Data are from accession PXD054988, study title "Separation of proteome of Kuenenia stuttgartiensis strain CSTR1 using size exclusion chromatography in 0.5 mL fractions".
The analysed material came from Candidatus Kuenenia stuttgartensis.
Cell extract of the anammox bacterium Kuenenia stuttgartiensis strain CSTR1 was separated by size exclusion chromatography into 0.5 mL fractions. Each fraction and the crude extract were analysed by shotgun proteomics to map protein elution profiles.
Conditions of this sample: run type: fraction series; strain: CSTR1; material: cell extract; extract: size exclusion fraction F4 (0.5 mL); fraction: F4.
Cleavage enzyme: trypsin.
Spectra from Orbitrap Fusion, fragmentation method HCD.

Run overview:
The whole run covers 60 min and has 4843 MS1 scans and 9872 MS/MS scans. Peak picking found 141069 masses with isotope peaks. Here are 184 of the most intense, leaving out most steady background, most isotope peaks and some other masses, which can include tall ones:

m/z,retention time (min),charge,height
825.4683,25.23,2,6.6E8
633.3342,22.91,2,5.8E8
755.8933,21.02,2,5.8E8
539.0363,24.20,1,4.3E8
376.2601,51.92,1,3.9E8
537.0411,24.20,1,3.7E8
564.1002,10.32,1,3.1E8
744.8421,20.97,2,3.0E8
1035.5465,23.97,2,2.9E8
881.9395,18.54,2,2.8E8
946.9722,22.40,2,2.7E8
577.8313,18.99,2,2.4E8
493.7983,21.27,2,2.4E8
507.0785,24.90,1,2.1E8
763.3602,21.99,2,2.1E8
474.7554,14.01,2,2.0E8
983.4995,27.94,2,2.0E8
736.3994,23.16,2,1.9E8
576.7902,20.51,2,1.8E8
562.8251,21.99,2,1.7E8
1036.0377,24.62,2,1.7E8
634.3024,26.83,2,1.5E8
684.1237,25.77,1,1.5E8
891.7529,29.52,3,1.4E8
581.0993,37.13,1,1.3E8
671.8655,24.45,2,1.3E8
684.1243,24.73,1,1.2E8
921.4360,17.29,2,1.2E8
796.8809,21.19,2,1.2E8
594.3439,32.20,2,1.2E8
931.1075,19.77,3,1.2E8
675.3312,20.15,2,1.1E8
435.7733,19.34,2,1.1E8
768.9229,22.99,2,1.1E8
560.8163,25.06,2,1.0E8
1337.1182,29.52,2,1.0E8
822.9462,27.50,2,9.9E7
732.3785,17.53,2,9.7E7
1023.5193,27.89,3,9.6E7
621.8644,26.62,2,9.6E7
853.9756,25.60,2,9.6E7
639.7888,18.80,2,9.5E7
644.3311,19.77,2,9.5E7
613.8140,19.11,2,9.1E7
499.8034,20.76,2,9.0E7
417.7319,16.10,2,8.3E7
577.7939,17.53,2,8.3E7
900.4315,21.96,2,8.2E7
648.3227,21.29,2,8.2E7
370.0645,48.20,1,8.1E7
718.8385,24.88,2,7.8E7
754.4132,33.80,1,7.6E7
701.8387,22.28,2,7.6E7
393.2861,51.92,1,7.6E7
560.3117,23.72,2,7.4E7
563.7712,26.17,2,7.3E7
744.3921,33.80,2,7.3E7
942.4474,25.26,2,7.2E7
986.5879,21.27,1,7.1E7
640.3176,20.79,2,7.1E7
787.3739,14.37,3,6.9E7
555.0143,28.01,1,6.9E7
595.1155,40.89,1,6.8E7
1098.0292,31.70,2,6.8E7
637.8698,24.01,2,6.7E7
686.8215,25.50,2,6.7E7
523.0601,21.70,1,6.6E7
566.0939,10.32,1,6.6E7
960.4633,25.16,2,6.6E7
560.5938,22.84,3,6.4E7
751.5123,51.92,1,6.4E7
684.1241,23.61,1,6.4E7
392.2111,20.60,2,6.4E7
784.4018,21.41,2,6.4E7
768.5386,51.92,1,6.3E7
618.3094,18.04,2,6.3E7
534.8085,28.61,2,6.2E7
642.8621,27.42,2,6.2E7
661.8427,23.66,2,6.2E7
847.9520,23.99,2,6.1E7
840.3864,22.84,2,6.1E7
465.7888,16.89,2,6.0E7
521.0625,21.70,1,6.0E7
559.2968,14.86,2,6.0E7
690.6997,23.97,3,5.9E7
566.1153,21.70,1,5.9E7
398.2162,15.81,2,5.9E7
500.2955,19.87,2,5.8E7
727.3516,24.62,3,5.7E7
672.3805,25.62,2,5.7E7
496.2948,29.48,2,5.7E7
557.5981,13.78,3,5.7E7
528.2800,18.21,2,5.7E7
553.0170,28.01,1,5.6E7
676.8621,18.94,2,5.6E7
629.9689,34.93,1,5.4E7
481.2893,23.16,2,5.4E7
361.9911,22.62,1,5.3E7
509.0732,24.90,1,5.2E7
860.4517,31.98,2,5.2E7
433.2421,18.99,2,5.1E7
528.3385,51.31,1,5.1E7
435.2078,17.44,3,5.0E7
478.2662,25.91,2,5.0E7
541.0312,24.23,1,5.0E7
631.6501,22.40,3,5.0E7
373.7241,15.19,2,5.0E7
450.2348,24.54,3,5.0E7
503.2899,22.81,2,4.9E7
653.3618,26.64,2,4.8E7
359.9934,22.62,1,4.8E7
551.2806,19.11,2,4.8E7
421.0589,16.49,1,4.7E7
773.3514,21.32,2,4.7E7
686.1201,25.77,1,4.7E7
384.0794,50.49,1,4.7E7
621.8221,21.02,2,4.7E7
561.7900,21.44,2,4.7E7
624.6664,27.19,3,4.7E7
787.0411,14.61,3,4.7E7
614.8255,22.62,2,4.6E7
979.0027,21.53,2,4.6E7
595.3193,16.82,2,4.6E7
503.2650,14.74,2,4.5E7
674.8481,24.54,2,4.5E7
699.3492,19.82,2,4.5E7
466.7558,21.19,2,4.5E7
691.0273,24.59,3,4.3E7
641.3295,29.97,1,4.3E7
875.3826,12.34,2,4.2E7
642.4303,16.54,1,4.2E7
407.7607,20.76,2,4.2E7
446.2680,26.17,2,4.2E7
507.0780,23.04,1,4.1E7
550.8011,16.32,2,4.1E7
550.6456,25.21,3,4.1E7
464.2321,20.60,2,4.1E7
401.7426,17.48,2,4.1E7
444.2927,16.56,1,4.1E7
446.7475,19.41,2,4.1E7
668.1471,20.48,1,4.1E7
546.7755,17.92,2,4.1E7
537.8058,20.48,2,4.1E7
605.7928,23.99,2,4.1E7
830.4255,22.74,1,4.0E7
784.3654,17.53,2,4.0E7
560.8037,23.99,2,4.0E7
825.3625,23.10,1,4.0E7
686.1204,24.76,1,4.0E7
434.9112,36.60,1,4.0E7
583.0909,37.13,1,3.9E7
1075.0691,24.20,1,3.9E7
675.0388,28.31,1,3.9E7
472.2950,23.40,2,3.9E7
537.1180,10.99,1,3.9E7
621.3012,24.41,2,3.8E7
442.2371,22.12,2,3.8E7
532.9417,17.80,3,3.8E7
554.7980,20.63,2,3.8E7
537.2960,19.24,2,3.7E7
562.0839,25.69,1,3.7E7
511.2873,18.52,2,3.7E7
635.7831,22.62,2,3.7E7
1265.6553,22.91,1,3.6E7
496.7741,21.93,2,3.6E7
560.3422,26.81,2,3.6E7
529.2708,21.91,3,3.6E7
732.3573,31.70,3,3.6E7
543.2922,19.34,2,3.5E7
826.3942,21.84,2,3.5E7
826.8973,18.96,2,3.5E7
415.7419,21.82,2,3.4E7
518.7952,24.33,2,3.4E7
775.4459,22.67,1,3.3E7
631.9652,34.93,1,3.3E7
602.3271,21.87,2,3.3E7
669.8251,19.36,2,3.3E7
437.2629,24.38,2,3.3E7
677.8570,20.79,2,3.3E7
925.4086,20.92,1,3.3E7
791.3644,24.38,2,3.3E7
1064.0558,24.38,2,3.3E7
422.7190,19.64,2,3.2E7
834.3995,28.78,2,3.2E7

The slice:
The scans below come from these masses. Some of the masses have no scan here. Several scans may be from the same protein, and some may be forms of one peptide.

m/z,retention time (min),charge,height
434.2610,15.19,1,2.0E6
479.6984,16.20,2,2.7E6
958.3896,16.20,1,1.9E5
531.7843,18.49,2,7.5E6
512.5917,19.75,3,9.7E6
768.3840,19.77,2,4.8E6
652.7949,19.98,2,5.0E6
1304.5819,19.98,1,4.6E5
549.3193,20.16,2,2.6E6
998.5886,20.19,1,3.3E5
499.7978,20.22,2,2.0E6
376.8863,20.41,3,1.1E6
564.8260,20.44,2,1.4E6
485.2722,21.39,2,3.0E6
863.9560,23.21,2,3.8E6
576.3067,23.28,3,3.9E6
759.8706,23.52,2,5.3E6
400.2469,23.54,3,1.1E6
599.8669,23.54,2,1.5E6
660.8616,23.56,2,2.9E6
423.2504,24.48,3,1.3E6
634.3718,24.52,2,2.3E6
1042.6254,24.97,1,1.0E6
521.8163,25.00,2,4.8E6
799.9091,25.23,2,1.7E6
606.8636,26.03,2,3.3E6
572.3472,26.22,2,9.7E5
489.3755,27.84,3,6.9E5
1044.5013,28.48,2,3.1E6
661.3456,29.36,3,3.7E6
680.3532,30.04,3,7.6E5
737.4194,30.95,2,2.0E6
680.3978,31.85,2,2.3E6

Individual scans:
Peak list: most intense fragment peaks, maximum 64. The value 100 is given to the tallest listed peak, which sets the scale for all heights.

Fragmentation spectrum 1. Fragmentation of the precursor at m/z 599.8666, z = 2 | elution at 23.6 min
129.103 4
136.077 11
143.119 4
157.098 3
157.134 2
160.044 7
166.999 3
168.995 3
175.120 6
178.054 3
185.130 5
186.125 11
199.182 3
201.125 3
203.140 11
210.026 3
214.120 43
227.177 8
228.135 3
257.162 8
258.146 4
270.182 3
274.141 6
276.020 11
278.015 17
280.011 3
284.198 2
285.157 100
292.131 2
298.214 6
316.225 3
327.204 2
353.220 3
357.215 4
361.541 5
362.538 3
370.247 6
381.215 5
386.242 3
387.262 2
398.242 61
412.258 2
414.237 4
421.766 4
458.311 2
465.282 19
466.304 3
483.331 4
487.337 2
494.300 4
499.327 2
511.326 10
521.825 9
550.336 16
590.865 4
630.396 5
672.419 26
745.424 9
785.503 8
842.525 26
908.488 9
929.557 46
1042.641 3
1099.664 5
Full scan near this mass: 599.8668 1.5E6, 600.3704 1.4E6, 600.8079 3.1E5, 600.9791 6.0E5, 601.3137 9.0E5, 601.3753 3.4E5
Ion assignments:
y9+ 929.56
y8+ 842.53
y6+ 672.42
y9++ 465.28
y11++ 550.34
y10++ 521.83
y7+ 785.50
y1+ 175.12
y11+ 1099.66
a2+ 129.10
int(GIS) 258.15
b5+ 414.24
y8++ 421.77
b4+ 357.22
prec-H2O++ 590.87
b3+ 270.18
b2+ 157.10
y10+ 1042.64
a5+ 386.24
y4+ 487.34
Top candidate: VGISGIANALKR (firm)

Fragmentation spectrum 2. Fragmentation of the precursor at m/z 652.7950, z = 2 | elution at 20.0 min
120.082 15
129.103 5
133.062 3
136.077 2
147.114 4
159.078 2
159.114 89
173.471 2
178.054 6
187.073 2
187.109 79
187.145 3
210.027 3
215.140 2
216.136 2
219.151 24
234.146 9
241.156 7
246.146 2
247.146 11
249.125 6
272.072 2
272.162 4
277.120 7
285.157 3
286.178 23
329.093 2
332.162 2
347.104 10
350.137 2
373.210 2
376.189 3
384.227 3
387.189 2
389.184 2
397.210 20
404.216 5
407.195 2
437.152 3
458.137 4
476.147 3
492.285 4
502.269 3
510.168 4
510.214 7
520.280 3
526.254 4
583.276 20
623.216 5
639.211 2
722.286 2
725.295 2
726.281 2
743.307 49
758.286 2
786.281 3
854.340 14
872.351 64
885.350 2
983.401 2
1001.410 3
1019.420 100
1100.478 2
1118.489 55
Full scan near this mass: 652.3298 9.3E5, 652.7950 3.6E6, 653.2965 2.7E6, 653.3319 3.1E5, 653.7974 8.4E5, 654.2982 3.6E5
Ion assignments:
y8+ 1019.42
a2+ 159.11
b2+ 187.11
y7+ 872.35
y9+ 1118.49
y6+ 743.31
int(VF-CO) 219.15
b3+ 286.18
y5+ 583.28
y3+ 397.21
imm F 120.08
y7-H2O+ 854.34
int(VF) 247.15
int(EC[Carbamidomethyl]G) 347.10
y2+ 234.15
int(FE) 277.12
y8++ 510.21
int(FE-CO) 249.13
y1-H2O+ 129.10
y1+ 147.11
y4+ 526.25
int(C[Carbamidomethyl]GEY) 510.17
int(FEC[Carbamidomethyl]) 437.15
y8-H2O+ 1001.41
int(EC[Carbamidomethyl]GE) 476.15
int(VFE) 376.19
y6-H2O+ 725.30
y6-NH3+ 726.28
int(GE-CO) 159.08
int(GEY) 350.14
y9-H2O+ 1100.48
int(EC[Carbamidomethyl]G-H2O) 329.09
imm Y 136.08
y2-H2O+ 216.14
int(GE) 187.07
Top candidate: SVVFEC[Carbamidomethyl]GEYSK (firm)

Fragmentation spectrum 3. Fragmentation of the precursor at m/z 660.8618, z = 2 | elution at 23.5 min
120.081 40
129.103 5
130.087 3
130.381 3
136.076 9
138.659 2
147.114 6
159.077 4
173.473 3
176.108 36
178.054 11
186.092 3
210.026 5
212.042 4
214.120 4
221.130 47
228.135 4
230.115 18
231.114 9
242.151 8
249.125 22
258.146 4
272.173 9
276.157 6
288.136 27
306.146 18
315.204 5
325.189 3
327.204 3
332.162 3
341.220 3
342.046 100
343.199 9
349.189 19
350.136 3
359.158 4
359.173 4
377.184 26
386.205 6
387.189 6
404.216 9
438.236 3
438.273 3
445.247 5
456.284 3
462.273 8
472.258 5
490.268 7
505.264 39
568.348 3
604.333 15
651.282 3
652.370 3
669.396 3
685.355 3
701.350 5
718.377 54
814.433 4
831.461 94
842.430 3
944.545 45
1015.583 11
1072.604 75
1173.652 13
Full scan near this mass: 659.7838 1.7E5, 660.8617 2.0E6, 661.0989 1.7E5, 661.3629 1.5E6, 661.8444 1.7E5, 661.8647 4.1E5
Ion assignments:
y7+ 831.46
y10+ 1072.60
y6+ 718.38
a2+ 221.13
y8+ 944.55
imm F 120.08
y4+ 505.26
b3-H2O+ 288.14
b4+ 377.18
b2+ 249.13
a4+ 349.19
int(TQ) 230.12
b3+ 306.15
y5+ 604.33
y11+ 1173.65
y9+ 1015.58
int(TGAI) 343.20
b2-H2O+ 231.11
y3+ 404.22
int(GAI) 242.15
a5+ 462.27
b5+ 490.27
y2+ 276.16
y3-NH3+ 387.19
y1+ 147.11
y3-H2O+ 386.21
y1-H2O+ 129.10
y6-NH3+ 701.35
b5-H2O+ 472.26
y2-H2O+ 258.15
int(TQE) 359.16
int(NV) 214.12
int(LN) 228.14
int(TG) 159.08
b4-H2O+ 359.17
y7-NH3+ 814.43
int(ILN) 341.22
int(LNV) 327.20
y1-NH3+ 130.09
Top candidate: FTGAILNVTQEK (firm)

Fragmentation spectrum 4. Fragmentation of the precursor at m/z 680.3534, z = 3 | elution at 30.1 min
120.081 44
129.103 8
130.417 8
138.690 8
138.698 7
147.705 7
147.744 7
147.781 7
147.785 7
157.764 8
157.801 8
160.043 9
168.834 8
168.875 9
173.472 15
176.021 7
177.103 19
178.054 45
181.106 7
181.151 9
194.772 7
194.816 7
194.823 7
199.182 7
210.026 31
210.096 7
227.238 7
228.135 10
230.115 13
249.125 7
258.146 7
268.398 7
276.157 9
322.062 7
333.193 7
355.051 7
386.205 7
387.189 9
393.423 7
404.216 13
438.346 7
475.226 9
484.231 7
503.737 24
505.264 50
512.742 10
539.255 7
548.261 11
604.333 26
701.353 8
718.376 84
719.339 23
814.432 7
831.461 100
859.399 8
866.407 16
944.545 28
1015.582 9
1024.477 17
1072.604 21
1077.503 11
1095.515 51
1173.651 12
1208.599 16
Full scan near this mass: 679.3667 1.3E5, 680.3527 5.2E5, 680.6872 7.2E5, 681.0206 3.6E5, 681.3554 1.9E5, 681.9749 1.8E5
Ion assignments:
y7+ 831.46
y6+ 718.38
b10+ 1095.52
y4+ 505.26
imm F 120.08
y8+ 944.55
y5+ 604.33
b9-H2O++ 503.74
b6+ 719.34
y10+ 1072.60
a1+ 177.10
b9+ 1024.48
b11+ 1208.60
b7+ 866.41
y3+ 404.22
int(TQ) 230.12
y11+ 1173.65
b10-H2O+ 1077.50
b10++ 548.26
b9++ 512.74
int(LN) 228.14
y3-NH3+ 387.19
b8-H2O++ 475.23
y9+ 1015.58
y2+ 276.16
y6-NH3+ 701.35
y1-H2O+ 129.10
y3-H2O+ 386.21
y2-H2O+ 258.15
b10-H2O++ 539.26
int(FT) 249.13
y7-NH3+ 814.43
b2+ 333.19
b8++ 484.23
Top candidate: [Carbamidomethyl]-FKGEEAFTGAILNVTQEK (speculative) or FK[Carbamidomethyl]GEEAFTGAILNVTQEK (speculative) or FKGE[Carbamidomethyl]EAFTGAILNVTQEK (speculative) or FKGEE[Carbamidomethyl]AFTGAILNVTQEK (speculative)

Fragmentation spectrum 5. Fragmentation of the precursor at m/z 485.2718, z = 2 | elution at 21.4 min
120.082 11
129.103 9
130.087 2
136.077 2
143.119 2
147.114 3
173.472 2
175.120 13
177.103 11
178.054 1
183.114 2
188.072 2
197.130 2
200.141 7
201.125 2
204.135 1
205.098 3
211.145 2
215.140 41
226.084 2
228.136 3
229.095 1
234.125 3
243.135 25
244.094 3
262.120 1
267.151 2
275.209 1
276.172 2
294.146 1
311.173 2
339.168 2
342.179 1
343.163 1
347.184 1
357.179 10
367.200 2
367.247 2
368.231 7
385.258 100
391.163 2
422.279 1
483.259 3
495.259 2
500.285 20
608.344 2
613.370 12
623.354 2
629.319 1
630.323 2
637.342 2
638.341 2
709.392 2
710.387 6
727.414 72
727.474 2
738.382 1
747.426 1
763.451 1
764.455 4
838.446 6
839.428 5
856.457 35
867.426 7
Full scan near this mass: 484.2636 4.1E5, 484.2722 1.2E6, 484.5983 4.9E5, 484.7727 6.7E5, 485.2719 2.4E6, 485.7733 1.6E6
Ion assignments:
y3+ 385.26
y6+ 727.41
a2+ 215.14
y7+ 856.46
b2+ 243.14
y4+ 500.29
y1+ 175.12
y5+ 613.37
b3+ 357.18
y3-NH3+ 368.23
int(NI-CO) 200.14
y6-NH3+ 710.39
y7-H2O+ 838.45
y7-NH3+ 839.43
int(EN) 244.09
int(NI) 228.14
y4-NH3+ 483.26
y3-H2O+ 367.25
int(EN-H2O) 226.08
b3-H2O+ 339.17
int(PL) 211.15
int(NID) 343.16
Top candidate: IENIDPLR (firm)

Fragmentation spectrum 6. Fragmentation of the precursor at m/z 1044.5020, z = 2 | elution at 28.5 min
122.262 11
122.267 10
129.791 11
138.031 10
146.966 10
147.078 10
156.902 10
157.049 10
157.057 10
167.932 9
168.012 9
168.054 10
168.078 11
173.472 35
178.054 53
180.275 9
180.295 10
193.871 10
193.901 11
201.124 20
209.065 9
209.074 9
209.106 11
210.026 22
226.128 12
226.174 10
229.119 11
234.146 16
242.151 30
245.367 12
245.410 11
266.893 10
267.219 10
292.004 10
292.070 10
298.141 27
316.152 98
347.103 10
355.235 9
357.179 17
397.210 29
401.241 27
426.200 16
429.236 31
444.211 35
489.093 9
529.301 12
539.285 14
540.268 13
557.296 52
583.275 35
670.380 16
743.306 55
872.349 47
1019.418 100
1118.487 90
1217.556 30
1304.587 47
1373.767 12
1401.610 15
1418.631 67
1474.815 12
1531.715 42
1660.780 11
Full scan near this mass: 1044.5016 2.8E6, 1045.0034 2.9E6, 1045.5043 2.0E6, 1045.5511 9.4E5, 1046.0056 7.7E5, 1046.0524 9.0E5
Relative to scan 2, this peptide measures about 783.41 Da heavier. Recurring here: that scan's y2+, y3+, y5+, y6+, y7+, y8+ and y9+.
Ion assignments:
y8+ 1019.42
b3+ 316.15
y9+ 1118.49
y12+ 1418.63
y6+ 743.31
b5+ 557.30
y11+ 1304.59
y7+ 872.35
y13+ 1531.72
y5+ 583.28
int(SDLQ) 444.21
b4+ 429.24
int(LQ) 242.15
y10+ 1217.56
y3+ 397.21
b3-H2O+ 298.14
a4+ 401.24
b2+ 201.12
int(DLQ) 357.18
y2+ 234.15
b6+ 670.38
y12-NH3+ 1401.61
b5-H2O+ 539.29
b5-NH3+ 540.27
a5+ 529.30
int(DL) 229.12
int(EC[Carbamidomethyl]G) 347.10
int(LQL) 355.24
Top candidate: ISDLQLNSVVFEC[Carbamidomethyl]GEYSK (firm)

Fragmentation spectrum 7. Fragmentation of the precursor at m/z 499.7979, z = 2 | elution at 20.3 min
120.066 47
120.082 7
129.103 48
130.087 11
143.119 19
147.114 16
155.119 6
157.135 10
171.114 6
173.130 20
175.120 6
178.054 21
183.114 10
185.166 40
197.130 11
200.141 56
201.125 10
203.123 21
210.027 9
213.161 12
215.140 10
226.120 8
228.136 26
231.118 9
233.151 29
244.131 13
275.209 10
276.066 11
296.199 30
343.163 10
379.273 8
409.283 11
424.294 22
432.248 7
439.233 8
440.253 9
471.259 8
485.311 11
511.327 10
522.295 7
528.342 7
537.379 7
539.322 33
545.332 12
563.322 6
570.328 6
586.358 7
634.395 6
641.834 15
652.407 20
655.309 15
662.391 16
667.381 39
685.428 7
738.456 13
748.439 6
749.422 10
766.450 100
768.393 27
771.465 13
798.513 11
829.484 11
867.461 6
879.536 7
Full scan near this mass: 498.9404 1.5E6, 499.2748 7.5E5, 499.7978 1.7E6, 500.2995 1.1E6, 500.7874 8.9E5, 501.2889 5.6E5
Ion assignments:
b7+ 766.45
a2+ 200.14
y1+ 120.07
b6+ 667.38
int(PVV) 296.20
y2+ 233.15
b2+ 228.14
int(KPVV) 424.29
a7+ 738.46
y7+ 771.47
int(PVVI) 409.28
b3+ 343.16
y2-H2O+ 215.14
b7-NH3+ 749.42
int(DKPV) 440.25
b4+ 471.26
b8+ 879.54
y5+ 528.34
b7-H2O+ 748.44
Top candidate: NLDKPVVIT (firm)

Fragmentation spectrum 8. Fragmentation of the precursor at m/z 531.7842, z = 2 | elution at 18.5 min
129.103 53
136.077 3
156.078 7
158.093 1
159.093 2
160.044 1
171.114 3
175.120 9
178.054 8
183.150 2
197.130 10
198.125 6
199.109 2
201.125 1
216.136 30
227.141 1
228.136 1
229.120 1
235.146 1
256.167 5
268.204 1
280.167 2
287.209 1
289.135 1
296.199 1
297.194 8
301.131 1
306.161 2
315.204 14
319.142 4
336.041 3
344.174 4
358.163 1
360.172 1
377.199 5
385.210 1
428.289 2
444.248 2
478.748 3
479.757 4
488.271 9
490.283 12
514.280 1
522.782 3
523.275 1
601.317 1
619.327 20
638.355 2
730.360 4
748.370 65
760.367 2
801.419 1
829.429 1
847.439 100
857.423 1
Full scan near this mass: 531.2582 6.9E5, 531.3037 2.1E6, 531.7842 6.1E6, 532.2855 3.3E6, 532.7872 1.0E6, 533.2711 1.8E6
Ion assignments:
y7+ 847.44
y6+ 748.37
b2+ 216.14
y5+ 619.33
b3+ 315.20
y4+ 490.28
y8++ 488.27
y1+ 175.12
b3-H2O+ 297.19
b2-H2O+ 198.13
y3+ 377.20
y8-NH3++ 479.76
y6-H2O+ 730.36
prec-H2O++ 522.78
b2-NH3+ 199.11
b4+ 444.25
y2+ 306.16
y2-NH3+ 289.14
int(VE) 229.12
y7-H2O+ 829.43
a3+ 287.21
y5-H2O+ 601.32
int(VEE) 358.16
y1-NH3+ 158.09
y3-NH3+ 360.17
int(VE-CO) 201.13
prec-NH3++ 523.28
Top candidate: SKVEELAMR (firm)

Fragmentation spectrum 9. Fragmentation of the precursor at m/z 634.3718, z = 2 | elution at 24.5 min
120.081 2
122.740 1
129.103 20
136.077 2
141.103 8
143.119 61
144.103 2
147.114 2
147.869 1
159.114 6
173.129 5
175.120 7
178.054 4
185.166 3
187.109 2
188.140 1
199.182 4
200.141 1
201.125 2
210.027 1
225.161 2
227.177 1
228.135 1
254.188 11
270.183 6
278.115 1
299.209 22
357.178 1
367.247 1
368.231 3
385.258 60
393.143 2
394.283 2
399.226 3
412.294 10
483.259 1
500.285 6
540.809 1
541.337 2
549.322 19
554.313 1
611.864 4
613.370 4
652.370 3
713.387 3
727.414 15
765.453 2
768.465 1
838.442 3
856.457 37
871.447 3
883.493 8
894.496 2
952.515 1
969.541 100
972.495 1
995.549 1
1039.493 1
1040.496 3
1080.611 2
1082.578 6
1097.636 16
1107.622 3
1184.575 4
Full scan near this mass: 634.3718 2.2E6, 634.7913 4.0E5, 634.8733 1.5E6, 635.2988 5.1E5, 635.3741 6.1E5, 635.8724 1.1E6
Against scan 5, this peptide measures about 298.20 Da heavier. Shared peaks include scan 5's y1+, y3+, y4+, y5+, y6+ and y7+. Shifted by that mass: scan 5's b2+ to 541.34 (b4+ here).
Ion assignments:
y8+ 969.54
a1+ 143.12
y3+ 385.26
y7+ 856.46
b2+ 299.21
y9++ 549.32
y9+ 1097.64
y6+ 727.41
b3+ 412.29
b7+ 883.49
y1+ 175.12
y4+ 500.29
y5+ 613.37
y3-NH3+ 368.23
y7-H2O+ 838.44
b4+ 541.34
b3-H2O+ 394.28
y9-NH3+ 1080.61
int(NI) 228.14
int(IEN) 357.18
y3-H2O+ 367.25
int(NI-CO) 200.14
y4-NH3+ 483.26
y8-NH3+ 952.52
b6+ 768.47
y9-NH3++ 540.81
Top candidate: [Carbamidomethyl]-IKIENIDPLR (good)

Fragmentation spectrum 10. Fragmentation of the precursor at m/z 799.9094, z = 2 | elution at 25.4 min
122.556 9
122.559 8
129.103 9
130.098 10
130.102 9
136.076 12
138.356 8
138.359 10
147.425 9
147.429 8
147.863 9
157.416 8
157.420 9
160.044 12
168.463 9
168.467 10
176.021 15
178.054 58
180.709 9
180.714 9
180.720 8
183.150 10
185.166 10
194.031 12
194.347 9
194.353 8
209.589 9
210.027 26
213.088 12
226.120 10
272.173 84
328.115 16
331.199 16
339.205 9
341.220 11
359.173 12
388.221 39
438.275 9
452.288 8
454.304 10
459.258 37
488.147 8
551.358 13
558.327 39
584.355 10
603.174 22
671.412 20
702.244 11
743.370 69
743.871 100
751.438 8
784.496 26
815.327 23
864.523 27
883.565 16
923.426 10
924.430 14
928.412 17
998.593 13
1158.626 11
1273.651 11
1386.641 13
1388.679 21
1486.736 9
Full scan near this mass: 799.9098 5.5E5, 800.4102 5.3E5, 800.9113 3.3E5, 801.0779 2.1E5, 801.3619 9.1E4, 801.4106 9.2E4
Ion assignments:
y14++ isotope 743.87
y14++ 743.37
y4+ 388.22
y6+ 558.33
y5+ 459.26
y8+ 784.50
b7+ 815.33
int(PDDC[Carbamidomethyl]D) 603.17
y13+ 1388.68
y7+ 671.41
b8+ 928.41
int(PDD) 328.12
y3+ 331.20
y9+ 883.57
y10+ 998.59
int(PDDC[Carbamidomethyl]DV) 702.24
y12+ 1273.65
int(IVAG) 341.22
y11+ 1158.63
a2+ 183.15
int(AGP) 226.12
y1-H2O+ 129.10
int(PDDC[Carbamidomethyl]) 488.15
Top candidate: IPDDC[Carbamidomethyl]DVLIVAGPSK (firm)

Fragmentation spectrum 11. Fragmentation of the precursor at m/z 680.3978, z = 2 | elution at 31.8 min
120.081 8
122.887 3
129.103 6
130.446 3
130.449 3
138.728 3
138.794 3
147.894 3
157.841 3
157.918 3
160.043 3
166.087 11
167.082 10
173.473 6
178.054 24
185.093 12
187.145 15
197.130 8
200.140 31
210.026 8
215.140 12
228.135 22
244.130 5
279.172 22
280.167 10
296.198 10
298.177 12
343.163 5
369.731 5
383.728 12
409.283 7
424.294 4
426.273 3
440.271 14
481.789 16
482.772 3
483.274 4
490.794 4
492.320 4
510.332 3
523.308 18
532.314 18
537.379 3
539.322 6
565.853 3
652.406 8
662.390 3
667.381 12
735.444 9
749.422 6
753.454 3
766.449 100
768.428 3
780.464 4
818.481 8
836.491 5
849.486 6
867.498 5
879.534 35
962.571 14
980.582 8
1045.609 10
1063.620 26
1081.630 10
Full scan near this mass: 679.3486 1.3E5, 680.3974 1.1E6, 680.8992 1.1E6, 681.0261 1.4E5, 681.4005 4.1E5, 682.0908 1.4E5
Relative to scan 7, this peptide measures about 361.20 Da heavier. Shared peaks include that scan's b2+, b3+, b6+, b7+ and b8+.
Ion assignments:
b7+ 766.45
b8+ 879.53
a2+ 200.14
b10-H2O+ 1063.62
b2+ 228.14
y2+ 279.17
b10-H2O++ 532.31
b9-H2O++ 481.79
int(IT-CO) 187.15
b9-H2O+ 962.57
b8++ 440.27
b6+ 667.38
int(IT) 215.14
b7++ 383.73
y1+ 166.09
b10+ 1081.63
int(PVV) 296.20
imm F 120.08
int(PV) 197.13
b9+ 980.58
int(PVVI) 409.28
b7-NH3+ 749.42
int(DK) 244.13
b3+ 343.16
b9++ 490.79
int(KPVV) 424.29
int(PVVIT) 510.33
Top candidate: NLDKPVVITTLF (firm)

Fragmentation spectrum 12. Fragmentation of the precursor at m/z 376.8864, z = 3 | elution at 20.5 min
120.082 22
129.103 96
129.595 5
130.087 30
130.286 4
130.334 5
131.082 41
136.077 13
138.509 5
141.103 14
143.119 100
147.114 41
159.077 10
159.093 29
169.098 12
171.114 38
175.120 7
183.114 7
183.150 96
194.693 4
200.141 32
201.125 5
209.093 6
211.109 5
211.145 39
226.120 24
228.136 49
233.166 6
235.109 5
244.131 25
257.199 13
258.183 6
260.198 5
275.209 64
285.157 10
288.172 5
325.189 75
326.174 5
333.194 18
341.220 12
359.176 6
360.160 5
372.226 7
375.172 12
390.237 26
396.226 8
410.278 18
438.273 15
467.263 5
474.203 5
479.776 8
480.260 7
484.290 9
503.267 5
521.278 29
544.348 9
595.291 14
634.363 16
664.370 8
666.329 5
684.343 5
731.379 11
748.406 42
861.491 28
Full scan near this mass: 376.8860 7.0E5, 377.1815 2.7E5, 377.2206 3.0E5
Ion assignments:
a2+ 143.12
y1-H2O+ 129.10
int(PLN) 325.19
y2+ 275.21
y6+ 748.41
y1+ 147.11
b2+ 171.11
y1-NH3+ 130.09
y4+ 521.28
y7+ 861.49
y3+ 390.24
y5+ 634.36
int(PLNI) 438.27
y2-H2O+ 257.20
int(LNI) 341.22
int(MDK) 375.17
y6-NH3+ 731.38
y8++ 479.78
int(APLN) 396.23
y3-H2O+ 372.23
y2-NH3+ 258.18
int(NIM) 359.18
int(PLNIMD) 684.34
y4-H2O+ 503.27
int(NIMD) 474.20
int(IMD) 360.16
y2-NH3++ 129.60
Top candidate: VAPLNIMDKK (firm)

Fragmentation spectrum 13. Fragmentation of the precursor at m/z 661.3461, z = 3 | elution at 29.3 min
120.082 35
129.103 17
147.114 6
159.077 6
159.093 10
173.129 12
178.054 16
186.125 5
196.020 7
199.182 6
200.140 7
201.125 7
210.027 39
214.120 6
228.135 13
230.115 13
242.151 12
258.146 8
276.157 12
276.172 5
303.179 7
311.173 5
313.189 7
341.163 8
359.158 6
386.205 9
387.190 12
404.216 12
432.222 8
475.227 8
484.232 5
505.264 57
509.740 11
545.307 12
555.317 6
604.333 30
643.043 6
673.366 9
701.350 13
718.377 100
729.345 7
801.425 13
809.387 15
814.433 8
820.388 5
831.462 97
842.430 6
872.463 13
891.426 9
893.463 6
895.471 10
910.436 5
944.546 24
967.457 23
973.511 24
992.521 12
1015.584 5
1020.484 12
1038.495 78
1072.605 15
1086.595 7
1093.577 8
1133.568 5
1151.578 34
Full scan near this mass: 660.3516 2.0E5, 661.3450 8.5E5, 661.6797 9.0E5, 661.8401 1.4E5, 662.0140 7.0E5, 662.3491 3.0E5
Against scan 3, this peptide measures about 661.31 Da heavier. Recurring here: that scan's y3+, y4+, y5+, y6+, y7+, y8+, y9+ and y10+. Moved by the same mass: that scan's b2+ to 910.44 (b8+ here), b3+ to 967.46 (b9+ here), b4+ to 1038.50 (b10+ here), b5+ to 1151.58 (b11+ here).
Ion assignments:
y6+ 718.38
y7+ 831.46
b10+ 1038.50
y4+ 505.26
imm F 120.08
b11+ 1151.58
y5+ 604.33
y8+ 944.55
b9+ 967.46
y1-H2O+ 129.10
y10+ 1072.61
b7+ 809.39
int(LN) 228.14
int(TQ) 230.12
y6-NH3+ 701.35
int(VT-CO) 173.13
y3-NH3+ 387.19
int(GAI) 242.15
b10-H2O+ 1020.48
y2+ 276.16
y3+ 404.22
y3-H2O+ 386.21
y7-NH3+ 814.43
y2-H2O+ 258.15
b9-H2O++ 475.23
int(VT) 201.13
int(LN-CO) 200.14
int(TQE) 359.16
int(NV) 214.12
y1+ 147.11
int(TG) 159.08
b8+ 910.44
b11-H2O+ 1133.57
b2+ 276.17
int(KG) 186.13
b9++ 484.23
y9+ 1015.58
Top candidate: FKGEEAFTGAILNVTQEK (firm)

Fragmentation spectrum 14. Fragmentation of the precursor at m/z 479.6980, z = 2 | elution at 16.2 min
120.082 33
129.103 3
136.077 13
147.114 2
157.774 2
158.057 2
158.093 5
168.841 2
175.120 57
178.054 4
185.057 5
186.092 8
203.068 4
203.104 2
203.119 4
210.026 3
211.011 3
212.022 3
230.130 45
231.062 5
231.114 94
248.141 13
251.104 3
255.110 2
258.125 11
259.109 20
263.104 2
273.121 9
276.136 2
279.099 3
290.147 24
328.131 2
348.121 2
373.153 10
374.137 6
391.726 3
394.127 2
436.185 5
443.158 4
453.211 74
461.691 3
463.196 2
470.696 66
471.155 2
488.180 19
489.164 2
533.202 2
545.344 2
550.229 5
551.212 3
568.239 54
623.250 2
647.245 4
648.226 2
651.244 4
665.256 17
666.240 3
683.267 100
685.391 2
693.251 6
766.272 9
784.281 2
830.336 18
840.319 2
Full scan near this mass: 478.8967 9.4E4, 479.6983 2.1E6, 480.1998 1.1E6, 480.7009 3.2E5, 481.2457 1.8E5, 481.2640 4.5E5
Ion assignments:
y5+ 683.27
y3+ 453.21
prec-H2O++ 470.70
y1+ 175.12
y4+ 568.24
imm F 120.08
y2+ 290.15
b2-NH3+ 259.11
b4-H2O+ 488.18
y6+ 830.34
y5-H2O+ 665.26
imm Y 136.08
a2+ 248.14
b2-H2O+ 258.13
b3-H2O+ 373.15
y2-NH3+ 273.12
b6-H2O+ 766.27
b3-NH3+ 374.14
int(DD) 231.06
y1-NH3+ 158.09
y4-H2O+ 550.23
y3-NH3+ 436.19
b5-H2O+ 651.24
int(DD-CO) 203.07
int(DY) 279.10
y5-NH3+ 666.24
int(DY-CO) 251.10
y4-NH3+ 551.21
b4-NH3+ 489.16
b6+ 784.28
int(DDY) 394.13
int(FD) 263.10
b2+ 276.14
Top candidate: QFDDYDR (firm)

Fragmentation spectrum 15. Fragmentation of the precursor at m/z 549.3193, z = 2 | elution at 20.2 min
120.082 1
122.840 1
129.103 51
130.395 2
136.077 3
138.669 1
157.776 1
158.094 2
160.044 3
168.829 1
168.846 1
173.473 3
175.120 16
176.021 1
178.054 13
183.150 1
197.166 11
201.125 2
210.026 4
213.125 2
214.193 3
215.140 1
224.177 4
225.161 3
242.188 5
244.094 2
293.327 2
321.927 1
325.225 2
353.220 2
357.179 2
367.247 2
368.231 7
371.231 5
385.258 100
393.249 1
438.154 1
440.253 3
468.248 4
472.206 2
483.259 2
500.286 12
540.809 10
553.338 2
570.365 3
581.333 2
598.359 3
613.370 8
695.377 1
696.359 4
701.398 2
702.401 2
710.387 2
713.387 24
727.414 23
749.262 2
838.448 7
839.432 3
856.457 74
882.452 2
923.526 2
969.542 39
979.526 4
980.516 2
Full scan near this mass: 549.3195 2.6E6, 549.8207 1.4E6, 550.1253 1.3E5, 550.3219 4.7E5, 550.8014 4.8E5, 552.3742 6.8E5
Relative to scan 5, the neutral mass is about 128.10 Da heavier. Recurring here: scan 5's y1+, y3+, y4+, y5+, y6+ and y7+. Shifted by that mass: that scan's b2+ to 371.23 (b3+ here).
Ion assignments:
y3+ 385.26
y7+ 856.46
y8+ 969.54
b6+ 713.39
y6+ 727.41
y1+ 175.12
y4+ 500.29
prec-NH3++ 540.81
y5+ 613.37
y7-H2O+ 838.45
y3-NH3+ 368.23
b2+ 242.19
b3+ 371.23
b4-NH3+ 468.25
b2-H2O+ 224.18
b6-NH3+ 696.36
a2+ 214.19
b2-NH3+ 225.16
y7-NH3+ 839.43
a5+ 570.37
b5+ 598.36
b3-H2O+ 353.22
y6-NH3+ 710.39
y3-H2O+ 367.25
b5-NH3+ 581.33
int(IEN) 357.18
int(ENID) 472.21
b8+ 923.53
y4-NH3+ 483.26
y1-NH3+ 158.09
int(EN) 244.09
b6-H2O+ 695.38
Top candidate: KIENIDPLR (firm)

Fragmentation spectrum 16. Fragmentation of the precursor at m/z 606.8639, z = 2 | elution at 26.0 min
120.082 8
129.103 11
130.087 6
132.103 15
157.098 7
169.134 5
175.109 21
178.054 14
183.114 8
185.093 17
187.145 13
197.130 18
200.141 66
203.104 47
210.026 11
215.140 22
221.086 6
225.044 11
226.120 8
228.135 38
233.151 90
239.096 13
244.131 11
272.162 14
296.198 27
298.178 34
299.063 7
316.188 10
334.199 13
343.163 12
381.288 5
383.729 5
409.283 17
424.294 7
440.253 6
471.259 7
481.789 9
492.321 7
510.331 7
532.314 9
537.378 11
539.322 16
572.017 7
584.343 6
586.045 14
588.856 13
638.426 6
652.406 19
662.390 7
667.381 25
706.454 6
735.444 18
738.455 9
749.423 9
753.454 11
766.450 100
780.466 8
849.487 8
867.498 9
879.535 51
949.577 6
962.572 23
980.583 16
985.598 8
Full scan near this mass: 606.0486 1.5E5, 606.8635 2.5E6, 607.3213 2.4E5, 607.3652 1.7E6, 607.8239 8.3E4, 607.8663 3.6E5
Compared with scan 11, this peptide measures about 147.07 Da lighter. The peaks in common include scan 11's b2+, b3+, b6+, b7+, b7++, b8+ and b9+. Shifted by that mass: scan 11's y2+ to 132.10 (y1+ here).
Ion assignments:
b7+ 766.45
y2+ 233.15
a2+ 200.14
b8+ 879.54
int(TT) 203.10
b2+ 228.14
int(PVV) 296.20
b6+ 667.38
b9-H2O+ 962.57
y2-H2O+ 215.14
int(TT-CO) 175.11
int(PV) 197.13
int(PVVI) 409.28
int(TT-H2O) 185.09
b9+ 980.58
y1+ 132.10
y3+ 334.20
b3+ 343.16
int(DK) 244.13
y3-H2O+ 316.19
b9-H2O++ 481.79
b10-H2O++ 532.31
a7+ 738.46
b7-NH3+ 749.42
y9+ 985.60
int(KPVV) 424.29
b4+ 471.26
int(PVVIT) 510.33
int(DKPV) 440.25
b7++ 383.73
int(PV-CO) 169.13
Top candidate: NLDKPVVITTL (firm)

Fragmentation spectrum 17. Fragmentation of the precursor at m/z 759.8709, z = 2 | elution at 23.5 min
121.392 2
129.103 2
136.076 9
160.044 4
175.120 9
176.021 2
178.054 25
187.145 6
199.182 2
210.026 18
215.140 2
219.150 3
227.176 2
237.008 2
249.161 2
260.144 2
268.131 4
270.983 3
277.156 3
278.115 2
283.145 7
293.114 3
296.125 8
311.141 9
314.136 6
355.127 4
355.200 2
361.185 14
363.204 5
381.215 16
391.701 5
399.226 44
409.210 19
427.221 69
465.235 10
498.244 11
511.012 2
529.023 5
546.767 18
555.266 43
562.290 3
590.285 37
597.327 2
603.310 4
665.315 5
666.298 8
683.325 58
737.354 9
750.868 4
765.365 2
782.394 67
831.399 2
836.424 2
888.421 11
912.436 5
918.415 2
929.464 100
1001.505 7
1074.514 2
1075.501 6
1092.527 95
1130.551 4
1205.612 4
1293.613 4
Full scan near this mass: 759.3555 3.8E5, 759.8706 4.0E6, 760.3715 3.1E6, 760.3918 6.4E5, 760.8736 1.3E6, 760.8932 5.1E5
Ion assignments:
y8+ 929.46
y9+ 1092.53
b4+ 427.22
y7+ 782.39
y6+ 683.33
a4+ 399.23
y5+ 555.27
b5+ 590.29
b4-H2O+ 409.21
y9++ 546.77
y3+ 361.19
y4+ 498.24
y8++ 465.24
imm Y 136.08
b6+ 737.35
y1+ 175.12
int(YF) 311.14
y6-NH3+ 666.30
b3-H2O+ 296.13
int(YF-CO) 283.15
b3+ 314.14
int(TI-CO) 187.15
y9-NH3+ 1075.50
y7++ 391.70
y6-H2O+ 665.32
y8-NH3+ 912.44
y10+ 1205.61
prec-H2O++ 750.87
y10++ 603.31
a5+ 562.29
int(IY) 277.16
int(IY-CO) 249.16
y7-NH3+ 765.37
y9-H2O+ 1074.51
int(TI) 215.14
b7+ 836.42
Top candidate: [Gln->pyro-Glu]-QTTIYFVQGHGER (firm)

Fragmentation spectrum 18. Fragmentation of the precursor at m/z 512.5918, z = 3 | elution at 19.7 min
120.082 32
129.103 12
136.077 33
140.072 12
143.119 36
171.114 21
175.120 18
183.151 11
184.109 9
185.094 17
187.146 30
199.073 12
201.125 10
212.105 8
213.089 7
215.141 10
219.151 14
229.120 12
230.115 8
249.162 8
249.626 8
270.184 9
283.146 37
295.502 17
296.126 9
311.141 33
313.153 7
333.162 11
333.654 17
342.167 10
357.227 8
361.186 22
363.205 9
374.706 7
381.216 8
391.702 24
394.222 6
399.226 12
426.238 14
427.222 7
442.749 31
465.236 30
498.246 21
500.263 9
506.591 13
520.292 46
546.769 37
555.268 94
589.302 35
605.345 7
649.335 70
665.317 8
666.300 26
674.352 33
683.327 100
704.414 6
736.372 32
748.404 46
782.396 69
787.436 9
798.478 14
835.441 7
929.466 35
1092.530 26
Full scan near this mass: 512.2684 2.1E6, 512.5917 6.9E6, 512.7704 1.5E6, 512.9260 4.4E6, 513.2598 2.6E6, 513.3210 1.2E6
Against scan 17, the neutral mass is about 17.03 Da heavier. Recurring here: that scan's y5+, y6+, y7+, y7++, y8+, y8++, y9+ and y9++.
Ion assignments:
y6+ 683.33
y5+ 555.27
y7+ 782.40
y9++ 546.77
int(YF-CO) 283.15
b5-H2O+ 589.30
y8+ 929.47
imm Y 136.08
int(YF) 311.14
imm F 120.08
b6-H2O+ 736.37
int(TI-CO) 187.15
y8++ 465.24
y6-NH3+ 666.30
y9+ 1092.53
y7++ 391.70
y3+ 361.19
y4+ 498.25
y1+ 175.12
y6-NH3++ 333.65
b4-H2O+ 426.24
prec-H2O+++ 506.59
y6-H2O++ 333.16
y6++ 342.17
int(TI) 215.14
y4++ 249.63
y6-H2O+ 665.32
b2-H2O+ 212.11
b2+ 230.12
b7-H2O+ 835.44
b3-H2O+ 313.15
b2-NH3+ 213.09
b4-NH3+ 427.22
Top candidate: QTTIYFVQGHGER (firm)

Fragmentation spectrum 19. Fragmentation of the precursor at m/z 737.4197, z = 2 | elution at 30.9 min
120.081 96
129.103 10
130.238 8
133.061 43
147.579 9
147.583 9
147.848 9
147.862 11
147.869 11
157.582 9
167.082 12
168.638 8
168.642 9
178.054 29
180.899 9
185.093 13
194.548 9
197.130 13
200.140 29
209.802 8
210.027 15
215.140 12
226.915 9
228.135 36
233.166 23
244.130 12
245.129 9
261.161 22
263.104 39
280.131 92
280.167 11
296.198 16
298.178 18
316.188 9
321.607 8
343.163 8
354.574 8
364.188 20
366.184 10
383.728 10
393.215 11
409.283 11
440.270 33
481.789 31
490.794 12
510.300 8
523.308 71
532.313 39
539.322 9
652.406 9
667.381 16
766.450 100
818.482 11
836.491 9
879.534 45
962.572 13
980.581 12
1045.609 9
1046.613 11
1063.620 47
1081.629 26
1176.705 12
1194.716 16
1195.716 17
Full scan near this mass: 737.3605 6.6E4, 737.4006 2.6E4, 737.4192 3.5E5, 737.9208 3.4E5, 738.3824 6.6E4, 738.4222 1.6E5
Relative to scan 11, the neutral mass is about 114.04 Da heavier. Shared peaks include that scan's b6+, b7+, b7++, b8+, b8++, b9+, b9++ and b10+. Shifted by that mass: scan 11's y1+ to 280.13 (y2+ here), y2+ to 393.22 (y3+ here).
Ion assignments:
b7+ 766.45
imm F 120.08
y2+ 280.13
b10-H2O+ 1063.62
b8+ 879.53
y1+ 133.06
y2-NH3+ 263.10
b10-H2O++ 532.31
b2+ 228.14
b8++ 440.27
b9-H2O++ 481.79
a2+ 200.14
b10+ 1081.63
int(LF-CO) 233.17
int(LF) 261.16
int(ITT-H2O) 298.18
b11+ isotope 1195.72
int(PVV) 296.20
b11+ 1194.72
b6+ 667.38
b9-H2O+ 962.57
int(PV) 197.13
b9+ 980.58
int(IT) 215.14
b9++ 490.79
b11-H2O+ 1176.71
int(DK) 244.13
y3+ 393.22
int(PVVI) 409.28
b7++ 383.73
int(ITT) 316.19
b3+ 343.16
Top candidate: NLDKPVVITTLFN (firm)

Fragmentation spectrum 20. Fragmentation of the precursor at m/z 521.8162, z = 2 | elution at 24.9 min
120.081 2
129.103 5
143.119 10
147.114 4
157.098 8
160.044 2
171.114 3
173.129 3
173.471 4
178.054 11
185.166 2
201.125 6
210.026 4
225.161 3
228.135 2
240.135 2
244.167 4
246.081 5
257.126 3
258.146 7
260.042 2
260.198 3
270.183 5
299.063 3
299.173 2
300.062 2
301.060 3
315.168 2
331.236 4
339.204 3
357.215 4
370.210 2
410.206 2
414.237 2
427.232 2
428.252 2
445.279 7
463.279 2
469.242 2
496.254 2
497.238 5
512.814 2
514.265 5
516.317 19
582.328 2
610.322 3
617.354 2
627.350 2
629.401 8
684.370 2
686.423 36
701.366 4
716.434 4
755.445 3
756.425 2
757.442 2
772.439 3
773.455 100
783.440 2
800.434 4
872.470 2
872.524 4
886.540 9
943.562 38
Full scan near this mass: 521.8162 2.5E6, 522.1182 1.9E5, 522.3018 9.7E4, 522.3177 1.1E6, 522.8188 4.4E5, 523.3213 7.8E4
Relative to scan 1, this peptide measures about 156.10 Da lighter. Shared peaks include that scan's b2+, b3+, b4+ and b5+. Moved by the same mass: scan 1's y4+ to 331.24 (y3+ here), y6+ to 516.32 (y5+ here), y7+ to 629.40 (y6+ here), y8+ to 686.42 (y7+ here), y9+ to 773.46 (y8+ here).
Ion assignments:
y8+ 773.46
y10+ 943.56
y7+ 686.42
y5+ 516.32
int(GI-CO) 143.12
y9+ 886.54
y6+ 629.40
b2+ 157.10
y4+ 445.28
int(GIS) 258.15
int(IS) 201.13
b3+ 270.18
a2+ 129.10
y3+ 331.24
b4+ 357.22
y1+ 147.11
y8-H2O+ 755.45
int(GI) 171.11
y2+ 260.20
int(IS-CO) 173.13
int(ANA) 257.13
b4-H2O+ 339.20
int(GIS-H2O) 240.14
y4-NH3+ 428.25
y10-H2O++ 463.28
y8-NH3+ 756.43
int(GISG) 315.17
int(IANA) 370.21
prec-H2O++ 512.81
b9+ 783.44
int(IAN) 299.17
b5+ 414.24
Top candidate: VGISGIANALK (firm)

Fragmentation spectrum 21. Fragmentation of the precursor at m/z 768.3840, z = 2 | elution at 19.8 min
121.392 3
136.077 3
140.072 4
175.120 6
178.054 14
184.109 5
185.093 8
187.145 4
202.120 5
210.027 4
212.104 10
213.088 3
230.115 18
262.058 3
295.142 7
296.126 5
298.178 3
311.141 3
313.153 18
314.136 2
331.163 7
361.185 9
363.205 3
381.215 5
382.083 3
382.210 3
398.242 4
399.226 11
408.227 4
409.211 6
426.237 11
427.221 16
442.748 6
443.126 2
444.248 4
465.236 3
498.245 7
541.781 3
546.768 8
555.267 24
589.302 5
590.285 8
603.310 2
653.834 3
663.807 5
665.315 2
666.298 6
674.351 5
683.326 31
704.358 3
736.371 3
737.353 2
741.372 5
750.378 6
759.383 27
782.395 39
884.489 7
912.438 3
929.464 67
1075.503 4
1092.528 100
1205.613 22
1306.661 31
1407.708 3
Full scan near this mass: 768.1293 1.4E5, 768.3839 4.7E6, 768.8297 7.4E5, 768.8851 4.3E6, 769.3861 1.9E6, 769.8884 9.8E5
The same neutral mass as scan 18, at another charge and at about the same time. Shared peaks include scan 18's y4+, y5+, y6+, y7+, y8+, y8++, y9+ and y9++.
Ion assignments:
y9+ 1092.53
y8+ 929.46
y7+ 782.40
y6+ 683.33
y11+ 1306.66
prec-H2O++ 759.38
y5+ 555.27
y10+ 1205.61
b2+ 230.12
b3-H2O+ 313.15
b4-NH3+ 427.22
b4-H2O+ 426.24
b2-H2O+ 212.10
y3+ 361.19
y9++ 546.77
b5-NH3+ 590.29
b3+ 331.16
y4+ 498.25
y1+ 175.12
y6-NH3+ 666.30
a2+ 202.12
b5-H2O+ 589.30
y9-NH3+ 1075.50
b4+ 444.25
y12+ 1407.71
b6-H2O+ 736.37
y11++ 653.83
b2-NH3+ 213.09
y8++ 465.24
y12++ 704.36
int(YF) 311.14
y8-NH3+ 912.44
imm Y 136.08
y6-H2O+ 665.32
b6-NH3+ 737.35
y10++ 603.31
b3-NH3+ 314.14
Top candidate: QTTIYFVQGHGER (firm)

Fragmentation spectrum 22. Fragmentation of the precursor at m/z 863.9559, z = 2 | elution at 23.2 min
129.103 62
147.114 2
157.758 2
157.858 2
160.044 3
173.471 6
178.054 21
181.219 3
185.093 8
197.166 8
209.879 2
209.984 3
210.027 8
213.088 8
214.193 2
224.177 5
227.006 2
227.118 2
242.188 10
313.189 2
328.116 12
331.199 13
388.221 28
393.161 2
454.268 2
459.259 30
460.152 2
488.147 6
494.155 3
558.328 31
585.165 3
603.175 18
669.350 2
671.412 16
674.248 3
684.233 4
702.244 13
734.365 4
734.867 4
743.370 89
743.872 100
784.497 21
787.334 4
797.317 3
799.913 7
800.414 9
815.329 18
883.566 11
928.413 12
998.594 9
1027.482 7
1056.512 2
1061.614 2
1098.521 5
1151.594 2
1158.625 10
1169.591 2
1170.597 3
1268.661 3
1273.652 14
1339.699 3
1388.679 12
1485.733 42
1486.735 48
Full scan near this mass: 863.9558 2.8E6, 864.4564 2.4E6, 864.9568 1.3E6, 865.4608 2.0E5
Against scan 10, this peptide measures about 128.09 Da heavier. Recurring here: that scan's y7+, y8+, y9+, y10+, y11+, y12+, y13+ and y14++. Shifted by that mass: that scan's b8+ to 1056.51 (b9+ here).
Ion assignments:
y14++ isotope 743.87
y14++ 743.37
y1-H2O+ 129.10
y14+ isotope 1486.74
y14+ 1485.73
y6+ 558.33
y5+ 459.26
y4+ 388.22
y8+ 784.50
int(PDDC[Carbamidomethyl]D) 603.18
y7+ 671.41
y12+ 1273.65
int(PDDC[Carbamidomethyl]DV) 702.24
y3+ 331.20
y13+ 1388.68
int(PDD) 328.12
y9+ 883.57
b2+ 242.19
y11+ 1158.63
y15++ isotope 800.41
y10+ 998.59
int(PD) 213.09
int(PS) 185.09
y15++ 799.91
int(PDDC[Carbamidomethyl]) 488.15
b2-H2O+ 224.18
y14-H2O++ isotope 734.87
y14-H2O++ 734.37
b11+ 1268.66
b10+ isotope 1170.60
b12+ 1339.70
b10+ 1169.59
a2+ 214.19
b9+ 1056.51
b4+ 454.27
y3-H2O+ 313.19
y1+ 147.11
Top candidate: KIPDDC[Carbamidomethyl]DVLIVAGPSK (firm)

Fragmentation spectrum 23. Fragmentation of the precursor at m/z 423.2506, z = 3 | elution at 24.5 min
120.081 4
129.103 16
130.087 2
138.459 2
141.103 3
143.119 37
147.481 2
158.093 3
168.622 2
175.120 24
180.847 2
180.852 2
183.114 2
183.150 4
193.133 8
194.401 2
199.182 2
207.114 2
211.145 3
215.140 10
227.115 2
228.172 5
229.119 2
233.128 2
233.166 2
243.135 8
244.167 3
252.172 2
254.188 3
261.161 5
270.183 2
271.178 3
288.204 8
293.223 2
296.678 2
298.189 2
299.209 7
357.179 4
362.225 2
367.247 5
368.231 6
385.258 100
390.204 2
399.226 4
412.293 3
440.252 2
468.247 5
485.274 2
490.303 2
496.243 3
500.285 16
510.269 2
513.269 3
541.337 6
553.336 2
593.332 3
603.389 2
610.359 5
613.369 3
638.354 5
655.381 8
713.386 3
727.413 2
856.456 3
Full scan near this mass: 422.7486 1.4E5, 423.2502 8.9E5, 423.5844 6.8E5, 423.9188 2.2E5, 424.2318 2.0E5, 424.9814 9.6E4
The same neutral mass as scan 9, at another charge and at about the same time. The peaks in common include scan 9's b3+, b4+, y1+, y3+, y4+, y5+, y6+ and y7+.
Ion assignments:
y3+ 385.26
a1+ 143.12
y1+ 175.12
y4+ 500.29
int(IE-CO) 215.14
b5+ 655.38
int(IE) 243.14
y2+ 288.20
y3++ 193.13
b2+ 299.21
y3-NH3+ 368.23
b4+ 541.34
y3-H2O+ 367.25
b5-NH3+ 638.35
int(PL-CO) 183.15
int(IEN) 357.18
b3+ 412.29
int(PL) 211.15
y2-NH3+ 271.18
b2-H2O++ 141.10
y1-NH3+ 158.09
y7+ 856.46
y5+ 613.37
y8++ 485.27
y6+ 727.41
int(ID) 229.12
Top candidate: [Carbamidomethyl]-IKIENIDPLR (fair)

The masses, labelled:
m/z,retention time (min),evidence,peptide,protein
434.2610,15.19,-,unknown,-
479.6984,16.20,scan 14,QFDDYDR,Uncharacterized protein (Q1Q2S9)
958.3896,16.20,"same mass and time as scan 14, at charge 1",QFDDYDR,Uncharacterized protein (Q1Q2S9)
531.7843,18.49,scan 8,SKVEELAMR,Uncharacterized protein (Q1Q2S9)
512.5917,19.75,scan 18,QTTIYFVQGHGER,Uncharacterized protein (Q1Q2S9)
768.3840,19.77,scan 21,QTTIYFVQGHGER,Uncharacterized protein (Q1Q2S9)
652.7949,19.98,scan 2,SVVFEC[Carbamidomethyl]GEYSK,Uncharacterized protein (Q1Q2S9)
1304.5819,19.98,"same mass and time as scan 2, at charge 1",SVVFEC[Carbamidomethyl]GEYSK,Uncharacterized protein (Q1Q2S9)
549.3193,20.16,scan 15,KIENIDPLR,Uncharacterized protein (Q1Q2S9)
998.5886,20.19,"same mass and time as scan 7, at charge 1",NLDKPVVIT,Uncharacterized protein (Q1Q2S9)
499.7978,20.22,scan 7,NLDKPVVIT,Uncharacterized protein (Q1Q2S9)
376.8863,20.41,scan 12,VAPLNIMDKK,Uncharacterized protein (Q1Q2S9)
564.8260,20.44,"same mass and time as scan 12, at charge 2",VAPLNIMDKK,Uncharacterized protein (Q1Q2S9)
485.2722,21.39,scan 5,IENIDPLR,Uncharacterized protein (Q1Q2S9)
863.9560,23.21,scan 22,KIPDDC[Carbamidomethyl]DVLIVAGPSK,Uncharacterized protein (Q1Q2S9)
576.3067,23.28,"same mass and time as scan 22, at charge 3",KIPDDC[Carbamidomethyl]DVLIVAGPSK,Uncharacterized protein (Q1Q2S9)
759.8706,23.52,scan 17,[Gln->pyro-Glu]-QTTIYFVQGHGER,Uncharacterized protein (Q1Q2S9)
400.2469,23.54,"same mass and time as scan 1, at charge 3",VGISGIANALKR,Uncharacterized protein (Q1Q2S9)
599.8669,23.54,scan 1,VGISGIANALKR,Uncharacterized protein (Q1Q2S9)
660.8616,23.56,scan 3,FTGAILNVTQEK,Uncharacterized protein (Q1Q2S9)
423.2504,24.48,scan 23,[Carbamidomethyl]-IKIENIDPLR (uncertain),"Uncharacterized protein (Q1Q2S9), if the peptide is right"
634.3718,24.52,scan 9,[Carbamidomethyl]-IKIENIDPLR,Uncharacterized protein (Q1Q2S9)
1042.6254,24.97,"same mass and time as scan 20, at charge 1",VGISGIANALK,Uncharacterized protein (Q1Q2S9)
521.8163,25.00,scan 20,VGISGIANALK,Uncharacterized protein (Q1Q2S9)
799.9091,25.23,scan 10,IPDDC[Carbamidomethyl]DVLIVAGPSK,Uncharacterized protein (Q1Q2S9)
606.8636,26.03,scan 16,NLDKPVVITTL,Uncharacterized protein (Q1Q2S9)
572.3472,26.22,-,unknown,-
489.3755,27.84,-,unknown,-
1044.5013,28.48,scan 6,ISDLQLNSVVFEC[Carbamidomethyl]GEYSK,Uncharacterized protein (Q1Q2S9)
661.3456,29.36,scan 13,FKGEEAFTGAILNVTQEK,Uncharacterized protein (Q1Q2S9)
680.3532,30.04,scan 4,[Carbamidomethyl]-FKGEEAFTGAILNVTQEK (only a guess),"Uncharacterized protein (Q1Q2S9), if the peptide is right"
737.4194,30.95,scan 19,NLDKPVVITTLFN,Uncharacterized protein (Q1Q2S9)
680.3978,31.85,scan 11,NLDKPVVITTLF,Uncharacterized protein (Q1Q2S9)

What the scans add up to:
- Scans 1, 2, 3, 5, 6, 7, 8, 9, 10, 11, 12, 13, 14, 15, 16, 17, 18, 19, 20, 21 and 22: 19 peptides of Uncharacterized protein (kuste3558, Q1Q2S9, Kuenenia stuttgartiensis). These scans cover residues 131-143, 167-176, 179-187, 190-207, 223-272 and 277-302 of its 569 residues. Scans 4 and 23 may belong here too.